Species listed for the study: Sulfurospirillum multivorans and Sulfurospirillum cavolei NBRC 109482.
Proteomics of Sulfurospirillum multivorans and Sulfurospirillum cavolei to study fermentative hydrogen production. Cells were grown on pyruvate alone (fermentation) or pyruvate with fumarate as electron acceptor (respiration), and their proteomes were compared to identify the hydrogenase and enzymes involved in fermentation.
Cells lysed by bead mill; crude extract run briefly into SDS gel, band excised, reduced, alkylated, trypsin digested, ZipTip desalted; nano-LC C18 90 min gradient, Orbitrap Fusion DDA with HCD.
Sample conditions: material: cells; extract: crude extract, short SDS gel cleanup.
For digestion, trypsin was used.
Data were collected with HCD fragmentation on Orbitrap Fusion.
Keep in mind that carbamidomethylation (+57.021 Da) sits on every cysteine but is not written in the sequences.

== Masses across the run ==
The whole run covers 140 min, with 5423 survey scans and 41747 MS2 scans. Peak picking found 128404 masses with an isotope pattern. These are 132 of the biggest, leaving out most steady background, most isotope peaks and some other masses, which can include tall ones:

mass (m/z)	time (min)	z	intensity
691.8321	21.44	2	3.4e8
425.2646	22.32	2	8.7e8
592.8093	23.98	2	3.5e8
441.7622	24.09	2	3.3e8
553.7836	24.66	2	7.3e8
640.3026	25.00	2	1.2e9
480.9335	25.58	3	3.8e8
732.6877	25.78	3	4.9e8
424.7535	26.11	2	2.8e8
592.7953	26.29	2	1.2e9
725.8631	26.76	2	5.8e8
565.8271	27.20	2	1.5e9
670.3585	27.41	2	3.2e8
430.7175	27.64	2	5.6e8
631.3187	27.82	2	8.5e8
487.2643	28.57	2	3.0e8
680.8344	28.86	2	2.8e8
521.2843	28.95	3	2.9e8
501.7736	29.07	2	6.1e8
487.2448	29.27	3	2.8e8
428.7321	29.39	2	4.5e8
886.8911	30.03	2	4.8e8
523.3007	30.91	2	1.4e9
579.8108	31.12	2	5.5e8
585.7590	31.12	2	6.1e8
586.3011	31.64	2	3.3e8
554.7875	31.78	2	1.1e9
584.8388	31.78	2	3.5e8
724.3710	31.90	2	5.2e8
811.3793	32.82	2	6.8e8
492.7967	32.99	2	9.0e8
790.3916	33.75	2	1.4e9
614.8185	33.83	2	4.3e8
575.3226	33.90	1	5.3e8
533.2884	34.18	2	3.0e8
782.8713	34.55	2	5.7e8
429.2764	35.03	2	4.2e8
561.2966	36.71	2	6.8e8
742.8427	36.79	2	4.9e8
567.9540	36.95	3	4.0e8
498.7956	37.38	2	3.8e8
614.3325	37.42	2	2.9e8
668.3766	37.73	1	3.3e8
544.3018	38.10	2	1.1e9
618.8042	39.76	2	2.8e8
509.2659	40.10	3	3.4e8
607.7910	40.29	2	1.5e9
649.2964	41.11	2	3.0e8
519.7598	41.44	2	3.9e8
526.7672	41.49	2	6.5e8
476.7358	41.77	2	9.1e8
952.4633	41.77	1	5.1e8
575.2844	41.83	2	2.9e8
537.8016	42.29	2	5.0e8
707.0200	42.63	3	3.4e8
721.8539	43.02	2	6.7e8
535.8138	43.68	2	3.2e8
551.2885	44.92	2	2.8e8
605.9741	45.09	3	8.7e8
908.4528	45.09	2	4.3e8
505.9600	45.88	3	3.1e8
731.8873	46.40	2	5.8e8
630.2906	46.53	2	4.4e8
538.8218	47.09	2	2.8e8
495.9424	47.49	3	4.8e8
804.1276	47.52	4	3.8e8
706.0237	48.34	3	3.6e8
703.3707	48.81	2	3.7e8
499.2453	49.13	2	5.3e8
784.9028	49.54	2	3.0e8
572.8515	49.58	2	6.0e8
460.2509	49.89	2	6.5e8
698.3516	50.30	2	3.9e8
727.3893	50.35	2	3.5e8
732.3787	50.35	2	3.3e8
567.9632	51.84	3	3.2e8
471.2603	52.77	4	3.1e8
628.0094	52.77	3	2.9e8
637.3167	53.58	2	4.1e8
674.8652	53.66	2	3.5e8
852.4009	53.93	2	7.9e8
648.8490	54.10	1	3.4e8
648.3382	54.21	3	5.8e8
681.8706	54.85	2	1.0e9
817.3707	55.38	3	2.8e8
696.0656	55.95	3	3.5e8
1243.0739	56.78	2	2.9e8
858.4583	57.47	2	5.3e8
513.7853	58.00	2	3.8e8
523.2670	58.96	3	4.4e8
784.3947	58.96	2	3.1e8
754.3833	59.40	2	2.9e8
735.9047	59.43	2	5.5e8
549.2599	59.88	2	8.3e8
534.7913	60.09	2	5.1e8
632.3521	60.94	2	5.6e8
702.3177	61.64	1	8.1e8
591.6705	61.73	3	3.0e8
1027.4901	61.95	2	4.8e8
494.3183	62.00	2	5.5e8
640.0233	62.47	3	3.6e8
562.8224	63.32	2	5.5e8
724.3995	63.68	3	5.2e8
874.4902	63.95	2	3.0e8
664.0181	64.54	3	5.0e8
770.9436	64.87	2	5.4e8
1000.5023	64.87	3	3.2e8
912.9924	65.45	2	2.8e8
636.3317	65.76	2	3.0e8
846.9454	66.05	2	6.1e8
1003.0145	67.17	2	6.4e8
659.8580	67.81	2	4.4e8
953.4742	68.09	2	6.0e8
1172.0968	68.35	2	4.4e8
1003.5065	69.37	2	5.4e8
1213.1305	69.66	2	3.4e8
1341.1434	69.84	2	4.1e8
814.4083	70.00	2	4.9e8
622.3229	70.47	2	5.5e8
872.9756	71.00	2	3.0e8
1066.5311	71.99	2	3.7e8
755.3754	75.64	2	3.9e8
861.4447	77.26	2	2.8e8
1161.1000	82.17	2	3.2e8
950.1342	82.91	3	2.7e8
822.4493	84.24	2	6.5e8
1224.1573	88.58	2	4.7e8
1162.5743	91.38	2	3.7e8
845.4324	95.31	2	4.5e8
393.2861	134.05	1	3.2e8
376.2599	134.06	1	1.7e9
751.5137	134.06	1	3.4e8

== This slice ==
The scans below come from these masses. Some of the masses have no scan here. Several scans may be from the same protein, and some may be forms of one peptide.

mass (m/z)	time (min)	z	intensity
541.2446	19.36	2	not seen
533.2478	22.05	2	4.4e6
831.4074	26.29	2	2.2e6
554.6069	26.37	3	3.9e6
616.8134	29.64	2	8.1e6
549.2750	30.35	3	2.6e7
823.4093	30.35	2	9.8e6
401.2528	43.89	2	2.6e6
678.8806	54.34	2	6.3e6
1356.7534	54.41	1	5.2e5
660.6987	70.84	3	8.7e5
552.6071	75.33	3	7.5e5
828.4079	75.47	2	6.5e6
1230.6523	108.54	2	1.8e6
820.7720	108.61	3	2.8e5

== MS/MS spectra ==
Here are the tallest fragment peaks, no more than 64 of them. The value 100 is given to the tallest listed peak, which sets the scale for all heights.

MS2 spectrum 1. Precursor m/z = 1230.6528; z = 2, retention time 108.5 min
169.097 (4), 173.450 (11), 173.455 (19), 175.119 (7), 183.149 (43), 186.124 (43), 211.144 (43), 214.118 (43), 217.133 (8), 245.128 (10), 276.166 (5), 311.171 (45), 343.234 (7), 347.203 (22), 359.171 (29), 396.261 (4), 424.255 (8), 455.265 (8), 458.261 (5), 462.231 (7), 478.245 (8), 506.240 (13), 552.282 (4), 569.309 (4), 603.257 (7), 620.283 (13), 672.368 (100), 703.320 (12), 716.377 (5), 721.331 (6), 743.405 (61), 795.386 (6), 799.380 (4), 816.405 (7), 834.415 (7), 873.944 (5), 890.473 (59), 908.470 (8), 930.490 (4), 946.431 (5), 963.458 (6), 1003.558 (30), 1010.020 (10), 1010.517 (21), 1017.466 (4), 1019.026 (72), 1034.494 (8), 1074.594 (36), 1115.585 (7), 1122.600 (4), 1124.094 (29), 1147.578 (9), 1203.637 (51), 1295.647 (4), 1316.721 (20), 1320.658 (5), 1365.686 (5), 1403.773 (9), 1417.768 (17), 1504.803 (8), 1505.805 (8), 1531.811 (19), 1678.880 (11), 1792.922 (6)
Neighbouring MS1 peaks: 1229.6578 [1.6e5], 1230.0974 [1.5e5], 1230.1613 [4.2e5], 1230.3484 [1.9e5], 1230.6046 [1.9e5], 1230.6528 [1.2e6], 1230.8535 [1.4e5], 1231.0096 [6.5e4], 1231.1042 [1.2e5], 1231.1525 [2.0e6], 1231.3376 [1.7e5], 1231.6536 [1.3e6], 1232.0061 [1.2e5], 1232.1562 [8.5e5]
Candidates, best first:
1. NVPIPFNFNTIEALFAPLDATR (0.99)
Annotation: y6 672.368, y18²⁺ 1019.026, y7 743.405, y8 890.473, y11 1203.637, b3 311.171, b2 214.118, internal PI 211.144, a2 186.124, internal PI-CO 183.149, y10 1074.594, y9 1003.558, y20²⁺ 1124.094, internal PFN 359.171, y3 347.203, y18-NH3²⁺ 1010.517, y12 1316.721, y14 1531.811, y13 1417.768, internal PFNFN 620.283, internal PFNF 506.240, y15 1678.880, internal PF 245.128, y18-H2O²⁺ 1010.020, internal PF-CO 217.133, b4 424.255, internal PIPF 455.265, y20-NH3²⁺ 1115.585, y1 175.119, y4 462.231, internal PFNFNT 721.331, y16 1792.922, internal PIPFNF 716.377, y2 276.166, internal AP 169.097, a4 396.261, internal PIPFN 569.309

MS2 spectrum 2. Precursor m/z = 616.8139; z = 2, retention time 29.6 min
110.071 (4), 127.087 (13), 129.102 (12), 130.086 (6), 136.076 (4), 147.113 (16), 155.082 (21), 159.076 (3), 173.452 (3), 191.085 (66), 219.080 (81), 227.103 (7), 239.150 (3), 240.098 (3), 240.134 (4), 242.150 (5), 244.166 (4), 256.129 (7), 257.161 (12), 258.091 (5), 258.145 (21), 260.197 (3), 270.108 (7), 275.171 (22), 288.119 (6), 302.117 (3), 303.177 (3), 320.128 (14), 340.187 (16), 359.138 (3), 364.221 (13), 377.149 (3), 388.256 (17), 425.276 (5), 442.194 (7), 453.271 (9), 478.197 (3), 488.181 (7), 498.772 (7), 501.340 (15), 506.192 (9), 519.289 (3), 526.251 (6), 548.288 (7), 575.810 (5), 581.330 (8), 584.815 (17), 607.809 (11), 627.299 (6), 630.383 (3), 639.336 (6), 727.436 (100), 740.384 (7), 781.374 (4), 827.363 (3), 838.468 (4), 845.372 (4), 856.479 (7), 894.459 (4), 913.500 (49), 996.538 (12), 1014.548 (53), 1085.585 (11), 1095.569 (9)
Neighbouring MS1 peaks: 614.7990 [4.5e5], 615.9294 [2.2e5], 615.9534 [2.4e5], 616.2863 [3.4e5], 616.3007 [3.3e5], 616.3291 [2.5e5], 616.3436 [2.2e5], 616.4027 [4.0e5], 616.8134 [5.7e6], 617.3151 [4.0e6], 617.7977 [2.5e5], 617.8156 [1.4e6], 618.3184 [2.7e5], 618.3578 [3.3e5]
Candidates, best first:
1. M[Oxidation]ATGEPELIQK (0.99)
Annotation: y6 727.436, b2 219.080, a2 191.085, y9 1014.548, y8 913.500, y2 275.171, y2-NH3 258.145, b2-CH4SO 155.082, y3 388.256, parent-CH4SO²⁺ 584.815, internal PEL 340.187, y1 147.113, y4 501.340, b3 320.128, y6²⁺ 364.221, y9-H2O 996.538, y2-H2O 257.161, y1-H2O 129.102, parent-H2O²⁺ 607.809, y10 1085.585, b5 506.192, internal PELI 453.271, internal PELIQ 581.330, b5-H2O 488.181, internal EP 227.103, y9-H2O²⁺ 498.772, internal TGE-H2O 270.108, b3-CH4SO 256.129, b5-CH4SO 442.194, y7 856.479, y1-NH3 130.086, internal TGE 288.119, internal IQ 242.150, b8-CH4SO 781.374, y7-H2O 838.468, b9-CH4SO 894.459, b8 845.372, b8-H2O 827.363, internal TG 159.076, a5 478.197, b4 377.149, b4-H2O 359.138, b3-H2O 302.117, y5 630.383

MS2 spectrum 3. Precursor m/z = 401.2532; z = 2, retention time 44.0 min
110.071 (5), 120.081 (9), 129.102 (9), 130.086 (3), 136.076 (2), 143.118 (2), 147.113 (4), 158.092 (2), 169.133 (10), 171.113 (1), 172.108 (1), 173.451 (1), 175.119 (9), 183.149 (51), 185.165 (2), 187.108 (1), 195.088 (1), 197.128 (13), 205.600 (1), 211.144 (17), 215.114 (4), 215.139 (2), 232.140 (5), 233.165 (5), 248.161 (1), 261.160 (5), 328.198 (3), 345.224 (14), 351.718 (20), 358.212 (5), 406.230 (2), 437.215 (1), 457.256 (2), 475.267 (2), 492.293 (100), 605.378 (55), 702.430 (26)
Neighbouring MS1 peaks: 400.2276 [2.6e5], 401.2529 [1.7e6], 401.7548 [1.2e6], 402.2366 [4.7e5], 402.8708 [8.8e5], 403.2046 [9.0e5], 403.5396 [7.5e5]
Candidates, best first:
1. VPIFIGR (0.99)
Annotation: y4 492.293, y5 605.378, internal PI-CO 183.149, y6 702.430, y6²⁺ 351.718, internal PI 211.144, y3 345.224, b2 197.128, a2 169.133, y1 175.119, immonium F 120.081, internal PIF 358.212, internal IF 261.160, y2 232.140, internal IF-CO 233.165, y2-NH3 215.114, y3-NH3 328.198, y4-NH3 475.267, y1-NH3 158.092, internal IG-CO 143.118, internal IG 171.113

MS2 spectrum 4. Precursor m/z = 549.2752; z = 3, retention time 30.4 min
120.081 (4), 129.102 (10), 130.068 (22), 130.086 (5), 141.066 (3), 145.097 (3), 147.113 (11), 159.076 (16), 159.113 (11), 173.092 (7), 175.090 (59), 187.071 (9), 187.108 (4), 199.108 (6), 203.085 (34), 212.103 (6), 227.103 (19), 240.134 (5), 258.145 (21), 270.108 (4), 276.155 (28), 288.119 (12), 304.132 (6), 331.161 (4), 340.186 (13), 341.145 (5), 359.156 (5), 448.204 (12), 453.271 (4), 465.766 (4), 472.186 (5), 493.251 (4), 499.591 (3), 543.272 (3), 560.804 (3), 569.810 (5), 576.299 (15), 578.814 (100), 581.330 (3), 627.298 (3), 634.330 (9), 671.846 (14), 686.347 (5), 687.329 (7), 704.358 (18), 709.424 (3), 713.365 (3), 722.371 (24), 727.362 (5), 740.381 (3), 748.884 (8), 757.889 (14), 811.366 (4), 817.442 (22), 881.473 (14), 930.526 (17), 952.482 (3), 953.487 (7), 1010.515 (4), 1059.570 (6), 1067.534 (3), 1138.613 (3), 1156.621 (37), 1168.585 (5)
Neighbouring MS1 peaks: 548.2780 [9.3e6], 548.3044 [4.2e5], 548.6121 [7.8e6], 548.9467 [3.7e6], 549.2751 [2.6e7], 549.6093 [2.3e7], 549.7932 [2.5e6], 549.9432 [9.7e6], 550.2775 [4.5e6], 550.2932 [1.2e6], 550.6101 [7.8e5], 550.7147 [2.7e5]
Candidates, best first:
1. MATGEPELIQKGDEK (0.99)
Annotation: y10²⁺ 578.814, a2 175.090, y10 1156.621, b2 203.085, y2 276.155, y13²⁺ 722.371, y2-NH3²⁺ 130.068, y7 817.442, y2-H2O 258.145, internal EP 227.103, y6 704.358, y8 930.526, internal TG 159.076, y5 576.299, y14²⁺ 757.889, y12²⁺ 671.846, internal PEL 340.186, y4 448.204, internal TGE 288.119, y1 147.113, y1-H2O 129.102, y11-H2O²⁺ 634.330, internal GE 187.071, y14-H2O²⁺ 748.884, internal AT 173.092, y6-NH3 687.329, y9 1059.570, b3 304.132, internal EP-CO 199.108, y1-NH3 130.086, internal ATGE 359.156, y6-H2O 686.347, b5-H2O 472.186, y10-H2O²⁺ 569.810, internal TGE-H2O 270.108, y8²⁺ 465.766, b8-H2O 811.366, internal PELI 453.271, internal PELIQ 581.330, y13-H2O²⁺ 713.365, parent-H2O³⁺ 543.272, internal TG-H2O 141.066, internal PELIQK 709.424, internal AT-CO 145.097, y10-H2O 1138.613

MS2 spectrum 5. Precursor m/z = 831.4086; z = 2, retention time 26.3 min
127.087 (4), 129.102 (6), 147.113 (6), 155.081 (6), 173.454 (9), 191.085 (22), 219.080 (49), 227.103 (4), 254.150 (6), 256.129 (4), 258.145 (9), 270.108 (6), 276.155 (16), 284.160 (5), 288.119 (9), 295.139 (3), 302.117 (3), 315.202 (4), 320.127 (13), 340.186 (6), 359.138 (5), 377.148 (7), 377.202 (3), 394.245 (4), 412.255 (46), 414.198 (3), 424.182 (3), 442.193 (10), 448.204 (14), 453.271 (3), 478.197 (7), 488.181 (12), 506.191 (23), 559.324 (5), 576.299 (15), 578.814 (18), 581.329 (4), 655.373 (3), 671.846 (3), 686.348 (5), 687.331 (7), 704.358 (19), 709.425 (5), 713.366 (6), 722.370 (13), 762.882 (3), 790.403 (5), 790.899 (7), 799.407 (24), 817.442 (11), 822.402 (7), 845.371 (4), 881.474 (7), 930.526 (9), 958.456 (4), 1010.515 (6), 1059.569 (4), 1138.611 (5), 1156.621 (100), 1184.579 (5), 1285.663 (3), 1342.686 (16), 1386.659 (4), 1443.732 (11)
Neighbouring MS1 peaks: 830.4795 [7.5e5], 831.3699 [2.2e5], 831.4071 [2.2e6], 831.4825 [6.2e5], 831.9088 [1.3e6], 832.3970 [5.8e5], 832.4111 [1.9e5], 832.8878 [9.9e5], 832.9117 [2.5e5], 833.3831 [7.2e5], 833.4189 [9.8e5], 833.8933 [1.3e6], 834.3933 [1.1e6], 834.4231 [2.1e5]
Compared with scan 4, the neutral mass is about 16.00 Da heavier. Shared peaks include that scan's y6, y7, y8, y9, y10, y10²⁺, y12²⁺ and y13²⁺. Moved by the same mass: scan 4's b2 to 219.080, b3 to 320.127.
Candidates, best first:
1. M[Oxidation]ATGEPELIQKGDEK (0.99)
Annotation: y10 1156.621, b2 219.080, parent-CH4SO²⁺ 799.407, b5 506.191, a2 191.085, y6 704.358, y10²⁺ 578.814, y12 1342.686, y2 276.155, y5 576.299, y4 448.204, y13²⁺ 722.370, b3 320.127, b5-H2O 488.181, y13 1443.732, y7 817.442, b5-CH4SO 442.193, y2-H2O 258.145, y8 930.526, internal TGE 288.119, a5 478.197, y6-NH3 687.331, parent-H2O²⁺ 822.402, b4 377.148, internal PEL 340.186, y13-H2O²⁺ 713.366, b2-CH4SO 155.081, y1 147.113, internal TGE-H2O 270.108, y1-H2O 129.102, y10-H2O 1138.611, y6-H2O 686.348, b4-H2O 359.138, internal PELIQK 709.425, y9 1059.569, b9 958.456, internal PELIQ 581.329, b3-CH4SO 256.129, b13 1386.659, internal EP 227.103, b8 845.371, y11 1285.663, internal PELI 453.271, b3-H2O 302.117, y12²⁺ 671.846

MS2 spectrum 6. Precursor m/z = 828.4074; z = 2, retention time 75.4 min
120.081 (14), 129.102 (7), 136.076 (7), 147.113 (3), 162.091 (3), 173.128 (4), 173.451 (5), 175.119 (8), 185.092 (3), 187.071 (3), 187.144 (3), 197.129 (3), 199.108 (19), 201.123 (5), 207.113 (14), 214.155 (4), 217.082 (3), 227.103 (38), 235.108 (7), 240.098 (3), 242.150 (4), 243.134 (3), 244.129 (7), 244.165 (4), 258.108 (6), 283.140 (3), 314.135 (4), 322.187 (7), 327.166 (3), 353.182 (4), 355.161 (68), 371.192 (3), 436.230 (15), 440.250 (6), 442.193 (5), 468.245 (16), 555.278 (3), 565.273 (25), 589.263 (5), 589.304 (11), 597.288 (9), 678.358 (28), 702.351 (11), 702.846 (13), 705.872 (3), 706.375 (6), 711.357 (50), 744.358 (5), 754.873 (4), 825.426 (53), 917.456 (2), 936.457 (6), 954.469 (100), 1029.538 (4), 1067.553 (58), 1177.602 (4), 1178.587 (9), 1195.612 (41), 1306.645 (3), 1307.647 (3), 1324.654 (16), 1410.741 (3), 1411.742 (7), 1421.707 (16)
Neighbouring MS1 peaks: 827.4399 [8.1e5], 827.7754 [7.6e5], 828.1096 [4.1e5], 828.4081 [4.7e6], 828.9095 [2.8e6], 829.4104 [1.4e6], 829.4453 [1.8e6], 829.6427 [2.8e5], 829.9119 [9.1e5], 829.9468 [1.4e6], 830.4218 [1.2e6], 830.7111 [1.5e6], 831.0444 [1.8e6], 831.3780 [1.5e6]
Candidates, best first:
1. FSPEQIEFLENFR (0.99)
Annotation: y7 954.469, internal PEQ 355.161, y8 1067.553, y6 825.426, y11²⁺ 711.357, y9 1195.612, internal PE 227.103, y5 678.358, y4 565.273, internal PE-CO 199.108, y10 1324.654, y11 1421.707, internal PEQI 468.245, y3 436.230, immonium F 120.081, a2 207.113, y11-NH3²⁺ 702.846, b6 702.351, y9-H2O²⁺ 589.304, internal PEQIE 597.288, y9-NH3 1178.587, y1 175.119, y2 322.187, b2 235.108, internal EQ 258.108, y7-H2O 936.457, internal SPEQ 442.193, b5 589.263, internal PEQIEF 744.358, y12²⁺ 754.873, y9-H2O 1177.602, internal QI-CO 214.155, internal SPE 314.135, internal QI 242.150, internal EQI-H2O 353.182, internal IE 243.134, internal SP 185.092, y10-H2O 13C 1307.647, internal EQ-H2O 240.098, internal EQI 371.192, y10-H2O 1306.645

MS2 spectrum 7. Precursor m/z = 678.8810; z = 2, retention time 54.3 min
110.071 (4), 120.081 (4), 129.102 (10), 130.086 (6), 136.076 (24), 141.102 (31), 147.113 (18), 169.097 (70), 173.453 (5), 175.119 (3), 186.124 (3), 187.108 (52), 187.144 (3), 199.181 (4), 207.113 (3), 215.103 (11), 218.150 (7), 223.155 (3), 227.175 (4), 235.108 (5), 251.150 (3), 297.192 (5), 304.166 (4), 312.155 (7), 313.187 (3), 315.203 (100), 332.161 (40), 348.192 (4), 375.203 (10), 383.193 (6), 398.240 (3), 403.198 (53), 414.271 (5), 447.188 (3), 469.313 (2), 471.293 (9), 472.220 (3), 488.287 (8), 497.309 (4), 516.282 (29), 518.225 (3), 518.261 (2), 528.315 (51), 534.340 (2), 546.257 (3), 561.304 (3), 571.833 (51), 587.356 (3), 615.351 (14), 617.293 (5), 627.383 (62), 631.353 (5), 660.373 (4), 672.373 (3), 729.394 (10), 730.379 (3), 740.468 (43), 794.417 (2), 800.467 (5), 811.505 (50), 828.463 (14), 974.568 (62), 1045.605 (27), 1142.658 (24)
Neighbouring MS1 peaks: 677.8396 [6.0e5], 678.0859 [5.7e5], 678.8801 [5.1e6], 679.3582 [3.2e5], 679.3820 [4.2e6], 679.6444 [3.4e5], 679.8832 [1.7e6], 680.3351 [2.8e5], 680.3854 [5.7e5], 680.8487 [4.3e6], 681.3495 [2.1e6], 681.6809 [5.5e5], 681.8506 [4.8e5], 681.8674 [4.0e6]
Candidates, best first:
1. DVPAYAIVGGVPAK (0.99)
Annotation: y3 315.203, internal PA 169.097, y7 627.383, y10 974.568, internal PAYA 403.198, a2 187.108, y6 528.315, y12²⁺ 571.833, y9 811.505, y8 740.468, internal PAY 332.161, internal PA-CO 141.102, internal PAYAI 516.282, y11 1045.605, y12 1142.658, immonium Y 136.076, y1 147.113, internal PAYAIV 615.351, b2 215.103, y1-H2O 129.102, y5 471.293, y2 218.150, b3 312.155, y1-NH3 130.086, b4 383.193, b6 617.293, internal AY 235.108, y4 414.271, y3-H2O 297.192, internal YAI 348.192, b7 730.379, b5 546.257, internal VGGV 313.187, internal AY-CO 207.113, a5 518.261

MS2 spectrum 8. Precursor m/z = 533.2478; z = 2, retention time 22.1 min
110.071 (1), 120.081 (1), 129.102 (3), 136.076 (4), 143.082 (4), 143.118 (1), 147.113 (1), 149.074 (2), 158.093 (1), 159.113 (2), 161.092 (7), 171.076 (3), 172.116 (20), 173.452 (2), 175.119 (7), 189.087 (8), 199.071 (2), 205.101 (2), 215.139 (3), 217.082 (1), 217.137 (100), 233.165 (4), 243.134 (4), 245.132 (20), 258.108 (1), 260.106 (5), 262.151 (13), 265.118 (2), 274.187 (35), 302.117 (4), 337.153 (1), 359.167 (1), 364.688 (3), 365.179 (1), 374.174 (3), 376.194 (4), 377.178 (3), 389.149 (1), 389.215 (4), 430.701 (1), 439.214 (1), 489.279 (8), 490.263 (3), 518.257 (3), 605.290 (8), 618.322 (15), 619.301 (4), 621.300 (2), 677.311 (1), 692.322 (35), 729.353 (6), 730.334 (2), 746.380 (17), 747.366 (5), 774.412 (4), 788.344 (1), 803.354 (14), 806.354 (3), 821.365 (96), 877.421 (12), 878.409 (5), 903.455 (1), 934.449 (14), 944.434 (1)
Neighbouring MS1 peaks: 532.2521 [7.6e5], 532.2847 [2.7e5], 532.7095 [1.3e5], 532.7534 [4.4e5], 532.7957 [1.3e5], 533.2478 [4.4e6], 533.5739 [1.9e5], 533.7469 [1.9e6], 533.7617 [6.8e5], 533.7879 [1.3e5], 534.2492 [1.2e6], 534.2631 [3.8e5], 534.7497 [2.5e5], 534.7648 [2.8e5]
Candidates, best first:
1. MIESSEDVR (0.99)
Annotation: a2 217.137, y7 821.365, y2 274.187, y6 692.322, b2 245.132, y8 934.449, y7-H2O 803.354, y5 605.290, y1 175.119, y3 389.215, internal IE 243.134, b3 374.174, internal IE-CO 215.139, y4 518.257, internal ES-H2O 199.071, internal ES 217.082, y1-NH3 158.093
Probable second peptide in the scan: STMQELNSR [z=2] - b2 189.087, y2 262.151, y3 376.194, y4 489.279, y5 618.322, y6 746.380, y7 877.421

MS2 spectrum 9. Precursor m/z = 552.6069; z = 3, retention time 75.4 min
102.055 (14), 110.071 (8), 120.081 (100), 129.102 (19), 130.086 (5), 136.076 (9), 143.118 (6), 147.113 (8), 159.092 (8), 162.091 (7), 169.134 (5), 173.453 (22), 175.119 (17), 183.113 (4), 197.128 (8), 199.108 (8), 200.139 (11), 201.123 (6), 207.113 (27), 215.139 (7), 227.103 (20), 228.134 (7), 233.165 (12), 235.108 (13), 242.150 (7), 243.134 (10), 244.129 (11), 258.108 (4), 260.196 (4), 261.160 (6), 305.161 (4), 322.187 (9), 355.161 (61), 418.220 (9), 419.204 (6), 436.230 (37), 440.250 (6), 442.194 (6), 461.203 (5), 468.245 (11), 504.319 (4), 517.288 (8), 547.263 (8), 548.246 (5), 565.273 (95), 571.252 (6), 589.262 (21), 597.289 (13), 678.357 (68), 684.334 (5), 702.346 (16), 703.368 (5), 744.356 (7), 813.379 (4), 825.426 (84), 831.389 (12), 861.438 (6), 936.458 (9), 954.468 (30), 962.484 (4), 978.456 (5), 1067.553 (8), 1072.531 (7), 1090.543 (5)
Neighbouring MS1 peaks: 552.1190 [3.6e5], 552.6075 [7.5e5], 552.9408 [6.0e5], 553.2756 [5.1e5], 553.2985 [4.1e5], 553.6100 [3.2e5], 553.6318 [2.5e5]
Same neutral mass as scan 6, at another charge and at about the same time. The peaks in common include that scan's y1, y2, y3, y4, y5, y6, y7 and y8.
Candidates, best first:
1. FSPEQIEFLENFR (0.99)
Annotation: immonium F 120.081, y4 565.273, y6 825.426, y5 678.357, internal PEQ 355.161, y3 436.230, y7 954.468, a2 207.113, b5 589.262, internal PE 227.103, y1 175.119, b6 702.346, immonium E 102.055, internal PEQIE 597.289, b2 235.108, internal FL-CO 233.165, b7 831.389, internal PEQI 468.245, internal IE 243.134, y2 322.187, y3-H2O 418.220, y7-H2O 936.458, y4-H2O 547.263, internal PE-CO 199.108, y8 1067.553, internal IE-CO 215.139, internal PEQIEF 744.356, internal QI 242.150, internal FL 261.160, b5-H2O 571.252, internal SPEQ 442.194, y3-NH3 419.204, y4-NH3 548.246, b4 461.203, b6-H2O 684.334, b8 978.456, b7-H2O 813.379, internal EQ 258.108, y2-NH3 305.161

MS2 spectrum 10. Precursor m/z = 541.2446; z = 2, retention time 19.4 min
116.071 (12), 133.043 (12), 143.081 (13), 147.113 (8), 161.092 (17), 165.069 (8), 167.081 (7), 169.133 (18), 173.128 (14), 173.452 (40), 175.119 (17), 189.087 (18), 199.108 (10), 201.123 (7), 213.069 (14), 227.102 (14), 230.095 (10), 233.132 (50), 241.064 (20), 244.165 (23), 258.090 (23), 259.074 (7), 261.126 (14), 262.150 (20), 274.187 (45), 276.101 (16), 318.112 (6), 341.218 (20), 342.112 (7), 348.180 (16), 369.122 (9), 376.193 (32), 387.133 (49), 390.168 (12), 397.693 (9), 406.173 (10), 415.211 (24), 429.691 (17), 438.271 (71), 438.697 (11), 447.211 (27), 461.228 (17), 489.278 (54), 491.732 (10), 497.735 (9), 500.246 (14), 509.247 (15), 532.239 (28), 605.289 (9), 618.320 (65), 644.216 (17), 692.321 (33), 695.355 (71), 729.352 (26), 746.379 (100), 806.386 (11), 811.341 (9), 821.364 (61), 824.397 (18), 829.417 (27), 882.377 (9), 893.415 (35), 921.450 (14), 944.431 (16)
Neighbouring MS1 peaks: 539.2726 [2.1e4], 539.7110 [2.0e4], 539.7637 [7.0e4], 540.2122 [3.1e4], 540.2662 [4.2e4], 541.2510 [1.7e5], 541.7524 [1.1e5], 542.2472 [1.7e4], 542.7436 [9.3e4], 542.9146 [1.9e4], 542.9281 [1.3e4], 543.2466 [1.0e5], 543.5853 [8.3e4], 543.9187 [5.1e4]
Against scan 8, this peptide measures about 15.99 Da heavier. Recurring here: that scan's y1, y2, y5, y6 and y7. Moved by the same mass: scan 8's b2 to 261.126, b3 to 390.168.
Candidates, best first:
1. M[Oxidation]IESSEDVR (0.99)
Annotation: y7 821.364, a2 233.132, y2 274.187, y6 692.321, parent-H2O²⁺ 532.239, y1 175.119, parent-CH4SO²⁺ 509.247, y4-H2O 500.246, b2 261.126, b3 390.168, y5 605.289
Probable second peptide in the scan: STM[Oxidation]QELNSR [z=2] - b2 189.087, y2 262.150, y3 376.193, y4 489.278, y5 618.320, y6 746.379, y7 893.415

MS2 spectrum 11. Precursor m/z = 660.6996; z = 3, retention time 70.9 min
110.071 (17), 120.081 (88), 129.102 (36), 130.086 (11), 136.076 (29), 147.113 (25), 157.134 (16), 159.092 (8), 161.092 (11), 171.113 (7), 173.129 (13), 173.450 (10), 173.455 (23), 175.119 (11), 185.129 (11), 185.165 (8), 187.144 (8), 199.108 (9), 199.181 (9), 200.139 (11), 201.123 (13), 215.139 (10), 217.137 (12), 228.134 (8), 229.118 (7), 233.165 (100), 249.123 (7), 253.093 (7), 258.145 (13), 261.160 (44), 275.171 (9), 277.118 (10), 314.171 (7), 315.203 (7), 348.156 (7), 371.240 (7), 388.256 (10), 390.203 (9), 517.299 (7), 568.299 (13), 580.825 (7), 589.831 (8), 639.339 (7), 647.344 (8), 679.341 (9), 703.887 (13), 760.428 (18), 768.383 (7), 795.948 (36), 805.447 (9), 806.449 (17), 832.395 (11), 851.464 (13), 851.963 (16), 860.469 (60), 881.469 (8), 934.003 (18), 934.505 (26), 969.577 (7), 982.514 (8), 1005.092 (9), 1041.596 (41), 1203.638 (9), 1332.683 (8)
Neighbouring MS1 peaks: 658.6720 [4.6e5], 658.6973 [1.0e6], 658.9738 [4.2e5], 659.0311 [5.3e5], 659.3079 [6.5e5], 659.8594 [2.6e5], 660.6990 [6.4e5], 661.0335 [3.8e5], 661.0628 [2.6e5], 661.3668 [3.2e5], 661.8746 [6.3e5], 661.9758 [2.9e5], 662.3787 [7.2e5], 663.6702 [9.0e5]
Candidates, best first:
1. LFEALLDHPNITVELQK (0.99)
Annotation: a2 233.165, immonium F 120.081, y15²⁺ 860.469, b2 261.160, y9 1041.596, y1-H2O 129.102, y14²⁺ 795.948, y16²⁺ 13C 934.505, y1 147.113, y13²⁺ 760.428, y16²⁺ 934.003, immonium H 110.071, internal AL-CO 157.134, y15-H2O²⁺ 13C 851.963, y2-NH3 258.145, y15-H2O²⁺ 851.464, y12²⁺ 703.887, internal TV 201.123, internal TV-CO 173.129, internal AL 185.129, internal NI-CO 200.139, y1-NH3 130.086, internal FE 277.118, y3 388.256, internal IT 215.139, b3 390.203, y2 275.171, y10²⁺ 589.831, internal IT-CO 187.144, y11²⁺ 647.344, internal NI 228.134, internal EAL 314.171, internal DH 253.093, y4 517.299, internal FE-CO 249.123, y10-H2O²⁺ 580.825, internal FEA 348.156, internal LD 229.118

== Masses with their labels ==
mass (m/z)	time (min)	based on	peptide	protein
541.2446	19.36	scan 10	M[Oxidation]IESSEDVR	Acetyltransferase (A0AA86E429)
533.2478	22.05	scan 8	MIESSEDVR	Acetyltransferase (A0AA86E429)
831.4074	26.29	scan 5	M[Oxidation]ATGEPELIQKGDEK	NosL family protein (A0AA86ARI7)
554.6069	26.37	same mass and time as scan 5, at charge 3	M[Oxidation]ATGEPELIQKGDEK	NosL family protein (A0AA86ARI7)
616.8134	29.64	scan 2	M[Oxidation]ATGEPELIQK	NosL family protein (A0AA86ARI7)
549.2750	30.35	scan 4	MATGEPELIQKGDEK	NosL family protein (A0AA86ARI7)
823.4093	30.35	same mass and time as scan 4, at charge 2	MATGEPELIQKGDEK	NosL family protein (A0AA86ARI7)
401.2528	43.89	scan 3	VPIFIGR	glf
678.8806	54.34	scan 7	DVPAYAIVGGVPAK	Acetyltransferase (A0AA86E429)
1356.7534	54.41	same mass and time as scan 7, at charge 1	DVPAYAIVGGVPAK	Acetyltransferase (A0AA86E429)
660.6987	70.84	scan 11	LFEALLDHPNITVELQK	glf
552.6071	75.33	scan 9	FSPEQIEFLENFR	Acetyltransferase (A0AA86E429)
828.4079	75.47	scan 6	FSPEQIEFLENFR	Acetyltransferase (A0AA86E429)
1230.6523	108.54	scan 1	NVPIPFNFNTIEALFAPLDATR	glf
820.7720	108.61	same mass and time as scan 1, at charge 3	NVPIPFNFNTIEALFAPLDATR	glf

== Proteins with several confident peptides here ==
- Scans 1, 3 and 11: 3 peptides of UDP-galactopyranose mutase (glf, A0AA86DZI0). These scans cover residues 92-113, 176-182 and 202-218 of its 377 residues.
- Scans 2, 4 and 5: 2 peptides of NosL family protein (SMUL_3232, A0AA86ARI7). These scans cover residues 1-15 of its 351 residues.
- Scans 6, 7, 8, 9 and 10: 3 peptides of Acetyltransferase (SMUL_3186, A0AA86E429). These scans cover residues 1-9, 122-135 and 141-153 of its 184 residues.